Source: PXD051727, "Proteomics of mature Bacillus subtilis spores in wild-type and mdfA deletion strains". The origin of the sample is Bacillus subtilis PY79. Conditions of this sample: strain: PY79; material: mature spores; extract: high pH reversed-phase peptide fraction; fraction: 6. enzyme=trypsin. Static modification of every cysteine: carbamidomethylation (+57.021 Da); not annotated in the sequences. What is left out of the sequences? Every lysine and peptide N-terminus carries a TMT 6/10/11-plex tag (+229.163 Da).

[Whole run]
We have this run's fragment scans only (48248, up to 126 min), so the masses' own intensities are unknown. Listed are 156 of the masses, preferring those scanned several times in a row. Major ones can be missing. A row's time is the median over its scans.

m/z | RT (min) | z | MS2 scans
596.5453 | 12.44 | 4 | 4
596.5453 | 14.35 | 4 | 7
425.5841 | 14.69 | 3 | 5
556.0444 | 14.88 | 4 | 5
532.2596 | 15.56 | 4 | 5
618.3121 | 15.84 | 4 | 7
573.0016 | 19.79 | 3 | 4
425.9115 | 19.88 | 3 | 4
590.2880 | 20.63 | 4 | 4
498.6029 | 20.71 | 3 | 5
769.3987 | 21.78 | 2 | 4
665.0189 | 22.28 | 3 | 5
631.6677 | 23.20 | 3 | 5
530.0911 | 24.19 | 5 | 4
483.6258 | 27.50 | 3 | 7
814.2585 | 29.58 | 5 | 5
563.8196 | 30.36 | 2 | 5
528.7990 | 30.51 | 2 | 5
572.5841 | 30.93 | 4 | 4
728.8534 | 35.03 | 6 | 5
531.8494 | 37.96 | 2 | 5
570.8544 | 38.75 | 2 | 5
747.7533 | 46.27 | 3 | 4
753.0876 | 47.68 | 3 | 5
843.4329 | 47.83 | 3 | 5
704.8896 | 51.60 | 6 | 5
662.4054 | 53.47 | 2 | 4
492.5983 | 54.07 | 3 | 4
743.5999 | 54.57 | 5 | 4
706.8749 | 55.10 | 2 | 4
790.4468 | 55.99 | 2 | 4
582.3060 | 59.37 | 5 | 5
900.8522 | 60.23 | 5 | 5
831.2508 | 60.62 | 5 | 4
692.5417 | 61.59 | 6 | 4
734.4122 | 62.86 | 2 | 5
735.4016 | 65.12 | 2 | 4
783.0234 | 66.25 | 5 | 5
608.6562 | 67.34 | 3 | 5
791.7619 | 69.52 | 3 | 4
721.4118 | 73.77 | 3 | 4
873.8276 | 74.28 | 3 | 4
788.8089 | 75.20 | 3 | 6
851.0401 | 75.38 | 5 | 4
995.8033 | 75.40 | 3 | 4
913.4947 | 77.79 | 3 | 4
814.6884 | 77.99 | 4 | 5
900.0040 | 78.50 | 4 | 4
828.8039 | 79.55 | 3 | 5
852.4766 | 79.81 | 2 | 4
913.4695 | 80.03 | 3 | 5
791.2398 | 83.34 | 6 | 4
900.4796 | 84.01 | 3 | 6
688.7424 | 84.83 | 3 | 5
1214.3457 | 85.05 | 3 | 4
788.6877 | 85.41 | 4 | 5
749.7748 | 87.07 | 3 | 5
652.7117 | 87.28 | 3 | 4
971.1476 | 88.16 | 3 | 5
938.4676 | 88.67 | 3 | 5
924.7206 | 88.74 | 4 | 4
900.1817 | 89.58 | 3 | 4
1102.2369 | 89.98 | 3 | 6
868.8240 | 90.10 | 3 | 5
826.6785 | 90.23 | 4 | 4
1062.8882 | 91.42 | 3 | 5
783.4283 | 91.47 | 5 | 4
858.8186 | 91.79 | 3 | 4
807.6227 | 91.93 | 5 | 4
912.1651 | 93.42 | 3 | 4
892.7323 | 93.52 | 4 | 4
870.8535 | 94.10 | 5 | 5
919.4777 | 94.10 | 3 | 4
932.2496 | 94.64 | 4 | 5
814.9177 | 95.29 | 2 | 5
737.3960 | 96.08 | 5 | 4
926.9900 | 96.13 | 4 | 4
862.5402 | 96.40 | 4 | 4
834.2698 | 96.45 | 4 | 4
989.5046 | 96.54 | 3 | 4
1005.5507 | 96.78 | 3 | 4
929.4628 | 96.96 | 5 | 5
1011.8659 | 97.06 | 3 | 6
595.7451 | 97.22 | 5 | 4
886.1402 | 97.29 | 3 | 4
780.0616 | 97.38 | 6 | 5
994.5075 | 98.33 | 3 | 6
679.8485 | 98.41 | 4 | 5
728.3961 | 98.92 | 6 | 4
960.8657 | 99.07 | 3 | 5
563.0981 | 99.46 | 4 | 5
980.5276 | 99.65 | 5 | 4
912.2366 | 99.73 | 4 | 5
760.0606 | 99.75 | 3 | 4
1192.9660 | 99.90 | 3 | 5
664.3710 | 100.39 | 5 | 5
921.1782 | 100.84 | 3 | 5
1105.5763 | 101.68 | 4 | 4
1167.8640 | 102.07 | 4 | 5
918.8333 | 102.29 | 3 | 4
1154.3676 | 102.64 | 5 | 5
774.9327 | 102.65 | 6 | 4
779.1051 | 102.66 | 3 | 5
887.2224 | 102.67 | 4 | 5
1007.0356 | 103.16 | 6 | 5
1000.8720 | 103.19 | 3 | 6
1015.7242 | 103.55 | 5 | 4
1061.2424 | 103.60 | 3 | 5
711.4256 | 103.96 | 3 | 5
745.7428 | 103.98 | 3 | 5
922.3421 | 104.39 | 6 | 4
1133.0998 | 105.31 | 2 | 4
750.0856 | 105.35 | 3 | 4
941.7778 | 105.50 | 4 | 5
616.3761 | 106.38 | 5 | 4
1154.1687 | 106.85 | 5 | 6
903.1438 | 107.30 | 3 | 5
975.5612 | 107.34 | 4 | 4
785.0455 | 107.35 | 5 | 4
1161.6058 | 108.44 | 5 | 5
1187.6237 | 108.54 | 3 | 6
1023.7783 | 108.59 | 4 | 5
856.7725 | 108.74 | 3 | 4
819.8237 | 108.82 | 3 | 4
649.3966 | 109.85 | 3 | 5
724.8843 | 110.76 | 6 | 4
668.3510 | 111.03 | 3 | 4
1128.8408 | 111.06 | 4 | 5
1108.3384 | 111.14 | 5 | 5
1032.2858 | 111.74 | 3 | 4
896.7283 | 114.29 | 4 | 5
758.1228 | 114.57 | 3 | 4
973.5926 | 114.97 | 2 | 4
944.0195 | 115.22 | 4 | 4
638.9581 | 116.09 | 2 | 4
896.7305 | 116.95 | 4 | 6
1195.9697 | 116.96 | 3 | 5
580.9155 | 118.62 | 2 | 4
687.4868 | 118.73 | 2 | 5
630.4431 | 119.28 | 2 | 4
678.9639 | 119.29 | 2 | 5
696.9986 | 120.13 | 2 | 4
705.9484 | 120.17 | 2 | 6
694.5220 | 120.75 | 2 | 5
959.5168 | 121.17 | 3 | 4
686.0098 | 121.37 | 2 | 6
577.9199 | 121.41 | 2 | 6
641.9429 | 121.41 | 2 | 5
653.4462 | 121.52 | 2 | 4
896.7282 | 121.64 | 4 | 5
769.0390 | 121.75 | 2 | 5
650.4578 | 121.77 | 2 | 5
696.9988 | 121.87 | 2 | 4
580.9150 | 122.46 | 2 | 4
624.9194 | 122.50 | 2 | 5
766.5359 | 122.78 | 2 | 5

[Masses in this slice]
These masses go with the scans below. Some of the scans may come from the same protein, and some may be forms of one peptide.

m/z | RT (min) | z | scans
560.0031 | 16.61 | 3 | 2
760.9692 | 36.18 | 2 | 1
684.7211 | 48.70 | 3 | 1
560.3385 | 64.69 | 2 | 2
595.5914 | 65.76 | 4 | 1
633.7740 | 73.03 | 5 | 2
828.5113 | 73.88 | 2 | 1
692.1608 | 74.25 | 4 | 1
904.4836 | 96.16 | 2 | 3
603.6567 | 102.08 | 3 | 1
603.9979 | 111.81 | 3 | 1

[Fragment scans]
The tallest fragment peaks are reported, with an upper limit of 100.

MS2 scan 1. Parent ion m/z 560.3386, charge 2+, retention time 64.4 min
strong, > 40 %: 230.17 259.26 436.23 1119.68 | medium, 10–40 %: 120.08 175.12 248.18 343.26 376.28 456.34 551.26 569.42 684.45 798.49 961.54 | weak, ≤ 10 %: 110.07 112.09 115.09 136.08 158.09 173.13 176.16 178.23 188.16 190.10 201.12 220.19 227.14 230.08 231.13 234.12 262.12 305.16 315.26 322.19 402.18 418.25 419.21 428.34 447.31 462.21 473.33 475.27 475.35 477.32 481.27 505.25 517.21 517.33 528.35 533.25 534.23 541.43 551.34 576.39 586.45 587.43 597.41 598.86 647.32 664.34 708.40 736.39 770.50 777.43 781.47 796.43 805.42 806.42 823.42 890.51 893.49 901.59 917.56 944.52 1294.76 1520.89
Likeliest peptide: LLIDNFR
Confidence: 99%
Protein: Glucose-6-phosphate 1-dehydrogenase (zwf, P54547)
Peak assignments:
112.09 → imm R-NH3
120.08 → imm F
158.09 → y1-NH3
175.12 → y1
230.17 → intact tag
305.16 → y2-NH3
315.26 → a1
322.19 → y2
343.26 → b1
419.21 → y3-NH3
428.34 → a2
436.23 → y3
456.34 → b2
533.25 → y4-H2O
534.23 → y4-NH3
541.43 → a3
551.26 → y4
551.34 → precursor-H2O^2
569.42 → b3
647.32 → y5-NH3
664.34 → y5
684.45 → b4
770.50 → a5
777.43 → y6
781.47 → b5-NH3
798.49 → b5
1119.68 → precursor

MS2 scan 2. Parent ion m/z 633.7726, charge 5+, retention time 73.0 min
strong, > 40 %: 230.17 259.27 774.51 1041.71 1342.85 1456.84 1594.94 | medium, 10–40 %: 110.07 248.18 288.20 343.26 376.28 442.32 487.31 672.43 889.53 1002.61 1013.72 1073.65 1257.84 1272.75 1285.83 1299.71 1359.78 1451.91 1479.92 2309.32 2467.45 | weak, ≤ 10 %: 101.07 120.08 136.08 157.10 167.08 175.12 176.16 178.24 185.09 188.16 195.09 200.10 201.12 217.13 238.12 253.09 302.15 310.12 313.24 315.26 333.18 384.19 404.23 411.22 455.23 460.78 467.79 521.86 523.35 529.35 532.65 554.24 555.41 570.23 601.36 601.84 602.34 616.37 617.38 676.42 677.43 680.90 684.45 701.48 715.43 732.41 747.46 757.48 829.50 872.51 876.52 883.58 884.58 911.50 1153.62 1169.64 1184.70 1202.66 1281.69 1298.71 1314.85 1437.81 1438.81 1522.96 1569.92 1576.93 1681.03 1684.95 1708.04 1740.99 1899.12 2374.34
Likeliest peptide: LVIEKPFGHDLPSAQALN(deam)KEIR via the M+1 peak
Confidence: 90%
Protein: Glucose-6-phosphate 1-dehydrogenase (zwf, P54547)
Peak assignments:
101.07 → imm Q
110.07 → imm H
120.08 → imm F
157.10 → int(PS-CO)
167.08 → int(PS-H2O)
175.12 → y1
185.09 → int(PS)
195.09 → int(GH)
200.10 → int(AQ)
230.17 → intact tag
253.09 → int(HD)
288.20 → y2
302.15 → int(PFG)
310.12 → int(GHD)
315.26 → a1
343.26 → b1
384.19 → int(PSAQ)
442.32 → b2
455.23 → int(PSAQA)
487.31 → int(EK)
554.24 → int(PFGHD)
555.41 → b3
601.36 → y8^2
602.34 → int(N(deam)KE)
684.45 → b4
757.48 → y4-NH3
774.51 → y4
872.51 → y5-NH3
889.53 → y5
911.50 → y14^2
1002.61 → y6
1013.72 → a5
1041.71 → b5
1073.65 → y7
1257.84 → a7
1272.75 → y9
1285.83 → b7
1342.85 → b8
1359.78 → y10
1451.91 → a9
1456.84 → y11
1479.92 → b9
1569.92 → y12
1576.93 → b10-H2O
1594.94 → b10
1684.95 → y13
1708.04 → b11

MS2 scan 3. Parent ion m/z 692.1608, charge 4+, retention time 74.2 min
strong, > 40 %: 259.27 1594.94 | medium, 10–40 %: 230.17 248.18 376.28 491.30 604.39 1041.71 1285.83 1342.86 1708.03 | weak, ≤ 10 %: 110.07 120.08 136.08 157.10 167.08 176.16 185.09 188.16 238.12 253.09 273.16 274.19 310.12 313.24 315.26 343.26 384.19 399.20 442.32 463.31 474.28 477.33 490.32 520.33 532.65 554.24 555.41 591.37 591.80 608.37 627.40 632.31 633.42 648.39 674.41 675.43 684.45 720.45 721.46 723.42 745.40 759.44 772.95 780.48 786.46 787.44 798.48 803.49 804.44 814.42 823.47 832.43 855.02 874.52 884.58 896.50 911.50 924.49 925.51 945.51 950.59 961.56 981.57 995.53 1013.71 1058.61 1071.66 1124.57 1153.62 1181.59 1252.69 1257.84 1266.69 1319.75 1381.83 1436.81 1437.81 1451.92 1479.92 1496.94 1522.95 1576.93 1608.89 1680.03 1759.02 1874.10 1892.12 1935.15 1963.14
Likeliest peptide: LVIEKPFGHDLPSAQALN(deam)K
Confidence: 99%
Protein: Glucose-6-phosphate 1-dehydrogenase (zwf, P54547)
Peak assignments:
110.07 → imm H
120.08 → imm F
157.10 → int(PS-CO)
167.08 → int(PS-H2O)
185.09 → int(PS)
230.17 → intact tag
253.09 → int(HD)
310.12 → int(GHD)
315.26 → a1
343.26 → b1
376.28 → y1
384.19 → int(PSAQ)
442.32 → b2
474.28 → y2-NH3
491.30 → y2
554.24 → int(PFGHD)
555.41 → b3
604.39 → y3
675.43 → y4
684.45 → b4
786.46 → y5-NH3
803.49 → y5
874.52 → y6
961.56 → y7
1013.71 → a5
1041.71 → b5
1058.61 → y8
1257.84 → a7
1285.83 → b7
1342.86 → b8
1451.92 → a9
1479.92 → b9
1576.93 → b10-H2O
1594.94 → b10
1680.03 → a11
1708.03 → b11
1874.10 → b13-H2O
1892.12 → b13
1935.15 → a14
1963.14 → b14

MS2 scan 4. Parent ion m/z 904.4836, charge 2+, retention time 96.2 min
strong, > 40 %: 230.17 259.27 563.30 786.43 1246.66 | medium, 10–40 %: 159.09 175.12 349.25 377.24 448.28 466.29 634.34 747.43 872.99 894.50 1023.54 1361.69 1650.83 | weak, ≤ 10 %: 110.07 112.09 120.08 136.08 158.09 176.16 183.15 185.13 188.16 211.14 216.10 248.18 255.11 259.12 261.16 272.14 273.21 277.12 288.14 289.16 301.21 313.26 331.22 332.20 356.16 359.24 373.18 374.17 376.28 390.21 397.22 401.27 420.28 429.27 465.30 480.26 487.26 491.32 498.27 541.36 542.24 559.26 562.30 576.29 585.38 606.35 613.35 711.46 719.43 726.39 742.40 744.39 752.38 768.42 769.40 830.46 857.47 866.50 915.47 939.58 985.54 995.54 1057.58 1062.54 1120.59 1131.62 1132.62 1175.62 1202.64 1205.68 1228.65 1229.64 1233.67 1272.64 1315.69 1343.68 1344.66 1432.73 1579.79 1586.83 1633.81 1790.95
Likeliest peptide: FANAIFEPLWTNR
Confidence: 90%
Protein: Glucose-6-phosphate 1-dehydrogenase (zwf, P54547)
Peak assignments:
112.09 → imm R-NH3
120.08 → imm F
158.09 → y1-NH3
159.09 → imm W
175.12 → y1
230.17 → intact tag
272.14 → y2-NH3
289.16 → y2
332.20 → int(AIF)
349.25 → a1
373.18 → y3-NH3
374.17 → int(FEP)
377.24 → b1
390.21 → y3
397.22 → int(PLW)
420.28 → a2
448.28 → b2
487.26 → int(IFEP)
498.27 → int(PLWT)
559.26 → y4-NH3
576.29 → y4
768.42 → y6-H2O
769.40 → y6-NH3
786.43 → y6
915.47 → y7
1062.54 → y8
1175.62 → y9
1228.65 → y10-H2O
1229.64 → y10-NH3
1246.66 → y10
1343.68 → y11-NH3

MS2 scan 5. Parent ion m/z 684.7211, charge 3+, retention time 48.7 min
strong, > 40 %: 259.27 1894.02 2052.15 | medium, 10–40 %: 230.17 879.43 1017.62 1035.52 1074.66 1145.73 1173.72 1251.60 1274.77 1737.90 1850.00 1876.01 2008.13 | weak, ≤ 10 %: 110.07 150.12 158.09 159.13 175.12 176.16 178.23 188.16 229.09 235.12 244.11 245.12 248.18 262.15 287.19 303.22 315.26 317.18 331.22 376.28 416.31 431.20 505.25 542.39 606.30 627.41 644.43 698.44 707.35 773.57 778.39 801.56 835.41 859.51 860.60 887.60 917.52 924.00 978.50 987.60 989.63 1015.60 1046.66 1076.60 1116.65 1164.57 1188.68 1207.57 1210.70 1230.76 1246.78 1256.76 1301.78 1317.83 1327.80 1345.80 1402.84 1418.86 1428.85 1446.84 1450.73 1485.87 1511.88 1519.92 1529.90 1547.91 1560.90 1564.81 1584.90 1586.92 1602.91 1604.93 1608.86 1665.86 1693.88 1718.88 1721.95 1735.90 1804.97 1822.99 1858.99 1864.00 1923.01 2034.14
Likeliest peptide: TLKSEGVTATTGWSR
Confidence: 99%
Protein: Glucose-6-phosphate 1-dehydrogenase (zwf, P54547)
Peak assignments:
158.09 → y1-NH3
175.12 → y1
230.17 → intact tag
245.12 → y2-NH3
262.15 → y2
303.22 → a1
331.22 → b1
416.31 → a2
431.20 → y3-NH3
505.25 → y4
606.30 → y5
707.35 → y6
773.57 → a3
778.39 → y7
801.56 → b3
879.43 → y8
978.50 → y9
1035.52 → y10
1046.66 → a6
1074.66 → b6
1145.73 → a7
1164.57 → y11
1173.72 → b7
1246.78 → a8
1251.60 → y12
1256.76 → b8-H2O
1274.77 → b8
1327.80 → b9-H2O
1345.80 → b9
1428.85 → b10-H2O
1519.92 → a11
1529.90 → b11-H2O
1547.91 → b11
1586.92 → b12-H2O
1604.93 → b12
1608.86 → y13
1721.95 → y14
2052.15 → precursor

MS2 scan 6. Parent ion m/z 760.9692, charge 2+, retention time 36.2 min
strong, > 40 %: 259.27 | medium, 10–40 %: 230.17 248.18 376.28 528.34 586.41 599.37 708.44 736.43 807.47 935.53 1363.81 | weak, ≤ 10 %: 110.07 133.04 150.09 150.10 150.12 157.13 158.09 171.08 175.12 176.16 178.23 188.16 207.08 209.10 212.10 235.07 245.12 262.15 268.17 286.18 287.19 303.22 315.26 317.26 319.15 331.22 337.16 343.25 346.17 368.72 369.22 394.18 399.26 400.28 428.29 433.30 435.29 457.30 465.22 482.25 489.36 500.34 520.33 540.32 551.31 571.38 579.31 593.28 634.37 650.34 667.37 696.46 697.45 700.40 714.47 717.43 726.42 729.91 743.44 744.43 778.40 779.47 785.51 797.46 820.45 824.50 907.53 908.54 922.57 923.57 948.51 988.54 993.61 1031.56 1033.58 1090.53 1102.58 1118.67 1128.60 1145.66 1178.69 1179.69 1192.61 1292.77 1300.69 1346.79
Likeliest peptide: LGGAAHAQPIK
Confidence: 99%
Protein: Glucose-6-phosphate 1-dehydrogenase (zwf, P54547)
Peak assignments:
110.07 → imm H
230.17 → intact tag
315.26 → a1
337.16 → int(HAQ)
343.25 → b1
368.72 → b6^2
376.28 → y1
400.28 → b2
457.30 → b3
489.36 → y2
500.34 → a4
528.34 → b4
571.38 → a5
586.41 → y3
599.37 → b5
696.46 → y4-H2O
697.45 → y4-NH3
708.44 → a6
714.47 → y4
736.43 → b6
779.47 → a7
785.51 → y5
807.47 → b7
907.53 → a8
922.57 → y6
935.53 → b8
993.61 → y7
1145.66 → b10
1178.69 → y10

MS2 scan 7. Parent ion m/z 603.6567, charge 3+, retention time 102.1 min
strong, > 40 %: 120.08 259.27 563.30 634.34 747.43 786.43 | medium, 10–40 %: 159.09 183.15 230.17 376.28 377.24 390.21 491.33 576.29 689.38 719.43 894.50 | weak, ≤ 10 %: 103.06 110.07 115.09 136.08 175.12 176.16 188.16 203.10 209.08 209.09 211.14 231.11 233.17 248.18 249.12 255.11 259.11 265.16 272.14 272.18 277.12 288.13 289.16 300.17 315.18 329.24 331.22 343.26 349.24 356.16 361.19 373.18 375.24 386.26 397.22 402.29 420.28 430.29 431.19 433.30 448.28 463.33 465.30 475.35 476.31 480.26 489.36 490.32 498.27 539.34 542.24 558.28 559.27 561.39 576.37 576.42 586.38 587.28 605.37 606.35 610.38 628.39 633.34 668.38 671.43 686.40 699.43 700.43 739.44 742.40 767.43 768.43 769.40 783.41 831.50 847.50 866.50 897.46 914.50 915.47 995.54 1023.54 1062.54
Compared with scan 4, this peptide measures about 1.00 Da heavier. Recurring here: that scan's b2, y1, y2, y3, y4, y6, y7 and y8.
Likeliest peptide: FAN(deam)AIFEPLWTNR
Confidence: 99%
Protein: Glucose-6-phosphate 1-dehydrogenase (zwf, P54547)
Peak assignments:
120.08 → imm F
159.09 → imm W
175.12 → y1
183.15 → int(PL-CO)
211.14 → int(PL)
230.17 → intact tag
249.12 → int(FE-CO)
259.11 → int(FE-H2O)
272.14 → y2-NH3
272.18 → int(LW-CO)
277.12 → int(FE)
288.13 → int(WT)
289.16 → y2
300.17 → int(LW)
349.24 → a1
373.18 → y3-NH3
377.24 → b1
390.21 → y3
397.22 → int(PLW)
420.28 → a2
448.28 → b2
498.27 → int(PLWT)
558.28 → y4-H2O
559.27 → y4-NH3
563.30 → b3
576.29 → y4
606.35 → a4
634.34 → b4
689.38 → y5
719.43 → a5
747.43 → b5
768.43 → y6-H2O
769.40 → y6-NH3
786.43 → y6
866.50 → a6
894.50 → b6
897.46 → y7-H2O
915.47 → y7
995.54 → a7
1023.54 → b7
1062.54 → y8

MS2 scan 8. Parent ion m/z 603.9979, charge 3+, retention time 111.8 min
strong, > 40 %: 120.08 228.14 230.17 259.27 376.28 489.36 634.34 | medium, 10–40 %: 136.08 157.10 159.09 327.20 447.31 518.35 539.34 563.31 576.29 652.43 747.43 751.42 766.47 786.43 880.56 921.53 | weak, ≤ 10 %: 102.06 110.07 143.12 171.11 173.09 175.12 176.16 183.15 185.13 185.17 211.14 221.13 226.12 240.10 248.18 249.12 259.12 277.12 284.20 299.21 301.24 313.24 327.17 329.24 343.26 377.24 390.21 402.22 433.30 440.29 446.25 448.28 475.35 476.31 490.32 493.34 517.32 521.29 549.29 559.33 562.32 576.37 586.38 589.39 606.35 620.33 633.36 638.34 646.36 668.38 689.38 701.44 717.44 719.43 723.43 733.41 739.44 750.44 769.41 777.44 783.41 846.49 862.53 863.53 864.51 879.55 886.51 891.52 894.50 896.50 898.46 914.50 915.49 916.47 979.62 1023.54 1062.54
Likeliest peptide: FAN(deam)AIFEPLWTNR via the M+1 peak
Confidence: 90%
Protein: Glucose-6-phosphate 1-dehydrogenase (zwf, P54547)
Peak assignments:
102.06 → imm E
120.08 → imm F
159.09 → imm W
175.12 → y1
230.17 → intact tag
377.24 → b1
390.21 → y3
448.28 → b2
563.31 → b3
576.29 → y4
606.35 → a4
634.34 → b4
689.38 → y5
719.43 → a5
747.43 → b5
769.41 → y6-NH3
786.43 → y6
894.50 → b6
1023.54 → b7
1062.54 → y8

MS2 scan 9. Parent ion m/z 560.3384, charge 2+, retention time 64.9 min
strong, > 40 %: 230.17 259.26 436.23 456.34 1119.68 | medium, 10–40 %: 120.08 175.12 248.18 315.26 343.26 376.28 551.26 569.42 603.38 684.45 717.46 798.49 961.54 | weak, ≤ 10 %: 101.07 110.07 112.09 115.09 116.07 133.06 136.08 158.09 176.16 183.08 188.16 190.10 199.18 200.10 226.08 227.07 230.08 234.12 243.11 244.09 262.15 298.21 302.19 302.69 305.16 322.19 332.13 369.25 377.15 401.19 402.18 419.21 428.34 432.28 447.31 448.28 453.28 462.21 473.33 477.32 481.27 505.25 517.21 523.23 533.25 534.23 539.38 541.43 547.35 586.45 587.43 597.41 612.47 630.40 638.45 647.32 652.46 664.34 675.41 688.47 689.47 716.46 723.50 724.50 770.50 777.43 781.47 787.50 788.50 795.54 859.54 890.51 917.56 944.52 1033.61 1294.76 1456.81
The same precursor as scan 1. The peaks in common include that scan's b4, b5, y1, y2, y3, y4, y5 and y6.
Likeliest peptide: LLIDNFR
Confidence: 99%
Protein: Glucose-6-phosphate 1-dehydrogenase (zwf, P54547)
Peak assignments:
112.09 → imm R-NH3
120.08 → imm F
158.09 → y1-NH3
175.12 → y1
230.17 → intact tag
305.16 → y2-NH3
315.26 → a1
322.19 → y2
343.26 → b1
377.15 → int(DNF)
419.21 → y3-NH3
428.34 → a2
436.23 → y3
456.34 → b2
533.25 → y4-H2O
534.23 → y4-NH3
541.43 → a3
551.26 → y4
569.42 → b3
647.32 → y5-NH3
664.34 → y5
684.45 → b4
770.50 → a5
777.43 → y6
781.47 → b5-NH3
798.49 → b5
1119.68 → precursor

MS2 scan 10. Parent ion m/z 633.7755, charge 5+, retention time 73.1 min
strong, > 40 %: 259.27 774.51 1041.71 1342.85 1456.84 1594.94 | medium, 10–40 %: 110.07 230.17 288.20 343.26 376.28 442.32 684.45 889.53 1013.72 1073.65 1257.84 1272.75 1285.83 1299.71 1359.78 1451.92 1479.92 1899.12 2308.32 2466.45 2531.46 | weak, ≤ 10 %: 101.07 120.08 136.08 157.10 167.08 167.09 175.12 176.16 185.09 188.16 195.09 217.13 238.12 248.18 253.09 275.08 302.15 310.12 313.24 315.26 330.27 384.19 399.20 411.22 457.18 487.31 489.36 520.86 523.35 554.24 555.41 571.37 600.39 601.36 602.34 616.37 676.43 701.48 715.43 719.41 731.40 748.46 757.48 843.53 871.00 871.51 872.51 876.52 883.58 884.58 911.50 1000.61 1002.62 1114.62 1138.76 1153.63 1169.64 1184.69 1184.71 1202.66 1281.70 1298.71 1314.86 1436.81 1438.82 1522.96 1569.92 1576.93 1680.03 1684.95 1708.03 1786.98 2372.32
Likeliest peptide: LVIEKPFGHDLPSAQALN(deam)KEIR via the M+1 peak
Confidence: 90%
Protein: Glucose-6-phosphate 1-dehydrogenase (zwf, P54547)
Peak assignments:
101.07 → imm Q
110.07 → imm H
120.08 → imm F
157.10 → int(PS-CO)
167.08 → int(PS-H2O)
167.09 → int(GH-CO)
175.12 → y1
185.09 → int(PS)
195.09 → int(GH)
230.17 → intact tag
253.09 → int(HD)
288.20 → y2
302.15 → int(PFG)
310.12 → int(GHD)
315.26 → a1
343.26 → b1
384.19 → int(PSAQ)
442.32 → b2
457.18 → int(FGHD)
487.31 → int(EK)
554.24 → int(PFGHD)
555.41 → b3
600.39 → int(IEK)
601.36 → y8^2
602.34 → int(N(deam)KE)
684.45 → b4
715.43 → int(LN(deam)KE)
757.48 → y4-NH3
774.51 → y4
872.51 → y5-NH3
889.53 → y5
1002.62 → y6
1013.72 → a5
1041.71 → b5
1073.65 → y7
1138.76 → b6
1184.69 → y8-NH3
1257.84 → a7
1272.75 → y9
1285.83 → b7
1314.86 → a8
1342.85 → b8
1359.78 → y10
1451.92 → a9
1456.84 → y11
1479.92 → b9
1569.92 → y12
1576.93 → b10-H2O
1594.94 → b10
1680.03 → a11
1684.95 → y13
1708.03 → b11

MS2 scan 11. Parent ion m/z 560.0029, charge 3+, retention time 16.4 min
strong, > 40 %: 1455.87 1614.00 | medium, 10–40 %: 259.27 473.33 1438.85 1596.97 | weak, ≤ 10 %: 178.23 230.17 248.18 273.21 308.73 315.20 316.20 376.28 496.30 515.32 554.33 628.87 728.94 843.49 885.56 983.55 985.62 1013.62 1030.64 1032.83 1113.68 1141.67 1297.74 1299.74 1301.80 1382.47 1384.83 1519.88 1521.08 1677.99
Likeliest peptide: M(ox)KTNQQPK
Confidence: 70%
Protein: Glucose-6-phosphate 1-dehydrogenase (zwf, P54547), if the peptide is right
Peak assignments:
230.17 → intact tag
376.28 → y1
473.33 → y2
554.33 → precursor-NH3^3
843.49 → y5
885.56 → b4-CH4SO
1013.62 → b5-CH4SO
1141.67 → b6-CH4SO
1301.80 → y7
1677.99 → precursor

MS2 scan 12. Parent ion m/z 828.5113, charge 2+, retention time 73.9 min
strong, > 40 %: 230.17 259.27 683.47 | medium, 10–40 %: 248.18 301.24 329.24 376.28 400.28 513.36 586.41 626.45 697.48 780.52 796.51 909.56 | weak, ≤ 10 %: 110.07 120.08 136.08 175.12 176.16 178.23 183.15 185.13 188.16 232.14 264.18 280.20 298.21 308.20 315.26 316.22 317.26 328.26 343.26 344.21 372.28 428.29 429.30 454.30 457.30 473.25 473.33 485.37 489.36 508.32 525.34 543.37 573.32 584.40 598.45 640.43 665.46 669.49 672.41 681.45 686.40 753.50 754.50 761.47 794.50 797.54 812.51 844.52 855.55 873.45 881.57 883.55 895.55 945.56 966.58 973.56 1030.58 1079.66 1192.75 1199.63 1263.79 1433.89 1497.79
Likeliest peptide: VALLAM(ox)EPPIK
Confidence: 99%
Protein: Glucose-6-phosphate 1-dehydrogenase (zwf, P54547)
Peak assignments:
185.13 → int(AL)
230.17 → intact tag
298.21 → int(ALL)
301.24 → a1
308.20 → int(PPI)
329.24 → b1
372.28 → a2
376.28 → y1
400.28 → b2
485.37 → a3
489.36 → y2
513.36 → b3
586.41 → y3
598.45 → a4
626.45 → b4
665.46 → y4-H2O
669.49 → a5
683.47 → y4
697.48 → b5
780.52 → b6-CH4SO
794.50 → y5-H2O
796.51 → precursor-CH4SO^2
812.51 → y5
844.52 → b6
895.55 → y6-CH4SO
909.56 → b7-CH4SO
945.56 → a7
966.58 → y7-CH4SO
973.56 → b7
1030.58 → y7
1079.66 → y8-CH4SO
1192.75 → y9-CH4SO
1263.79 → y10-CH4SO

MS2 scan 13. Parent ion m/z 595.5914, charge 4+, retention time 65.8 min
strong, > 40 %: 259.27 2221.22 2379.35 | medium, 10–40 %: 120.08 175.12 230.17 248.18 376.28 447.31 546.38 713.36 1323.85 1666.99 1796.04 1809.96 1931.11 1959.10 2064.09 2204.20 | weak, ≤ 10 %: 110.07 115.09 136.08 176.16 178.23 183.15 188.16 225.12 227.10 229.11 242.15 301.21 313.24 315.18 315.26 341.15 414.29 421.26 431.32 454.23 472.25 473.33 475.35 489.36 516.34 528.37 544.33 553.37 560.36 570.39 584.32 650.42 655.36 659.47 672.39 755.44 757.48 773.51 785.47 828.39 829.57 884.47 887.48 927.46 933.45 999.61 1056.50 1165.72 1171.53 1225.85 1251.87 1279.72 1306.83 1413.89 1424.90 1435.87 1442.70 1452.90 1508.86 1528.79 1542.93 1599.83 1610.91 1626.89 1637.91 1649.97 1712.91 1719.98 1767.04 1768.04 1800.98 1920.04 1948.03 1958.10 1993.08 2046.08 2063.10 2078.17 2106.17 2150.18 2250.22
Likeliest peptide: ALRPIAKDEVDEYFVR
Confidence: 99%
Protein: Glucose-6-phosphate 1-dehydrogenase (zwf, P54547)
Peak assignments:
120.08 → imm F
136.08 → imm Y
175.12 → y1
230.17 → intact tag
301.21 → b1
414.29 → b2
421.26 → y3
544.33 → int(AKD)
553.37 → b3-NH3
570.39 → b3
584.32 → y4
650.42 → b4-NH3
713.36 → y5
828.39 → y6
927.46 → y7
1056.50 → y8
1171.53 → y9
1306.83 → b8-NH3
1323.85 → b8
1424.90 → a9
1435.87 → b9-NH3
1452.90 → b9
1528.79 → y10
1599.83 → y11
1649.97 → b11-NH3
1666.99 → b11
1712.91 → y12
1768.04 → a12
1796.04 → b12
1809.96 → y13
1931.11 → a13
1959.10 → b13
2078.17 → a14
2106.17 → b14
2379.35 → precursor

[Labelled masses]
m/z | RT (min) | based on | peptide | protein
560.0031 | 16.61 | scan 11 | M(ox)KTNQQPK (uncertain) | zwf, if the peptide is right
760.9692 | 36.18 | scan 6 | LGGAAHAQPIK | zwf
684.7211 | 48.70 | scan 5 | TLKSEGVTATTGWSR | zwf
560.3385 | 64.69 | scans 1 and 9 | LLIDNFR | zwf
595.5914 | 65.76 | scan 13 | ALRPIAKDEVDEYFVR | zwf
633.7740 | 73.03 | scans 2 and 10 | LVIEKPFGHDLPSAQALN(deam)KEIR via the M+1 peak | zwf
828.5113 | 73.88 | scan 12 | VALLAM(ox)EPPIK | zwf
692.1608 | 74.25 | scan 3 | LVIEKPFGHDLPSAQALN(deam)K | zwf
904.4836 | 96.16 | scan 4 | FANAIFEPLWTNR | zwf
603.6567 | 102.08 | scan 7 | FAN(deam)AIFEPLWTNR | zwf
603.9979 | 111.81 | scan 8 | FAN(deam)AIFEPLWTNR via the M+1 peak | zwf

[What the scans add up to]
- Scans 1, 2, 3, 4, 5, 6, 7, 8, 9, 10, 12 and 13: 8 peptides of Glucose-6-phosphate 1-dehydrogenase (zwf, P54547). These scans cover residues 130-166, 194-206, 246-256, 272-287, 323-329 and 393-403 of its 489 residues. Scan 11 may belong here too.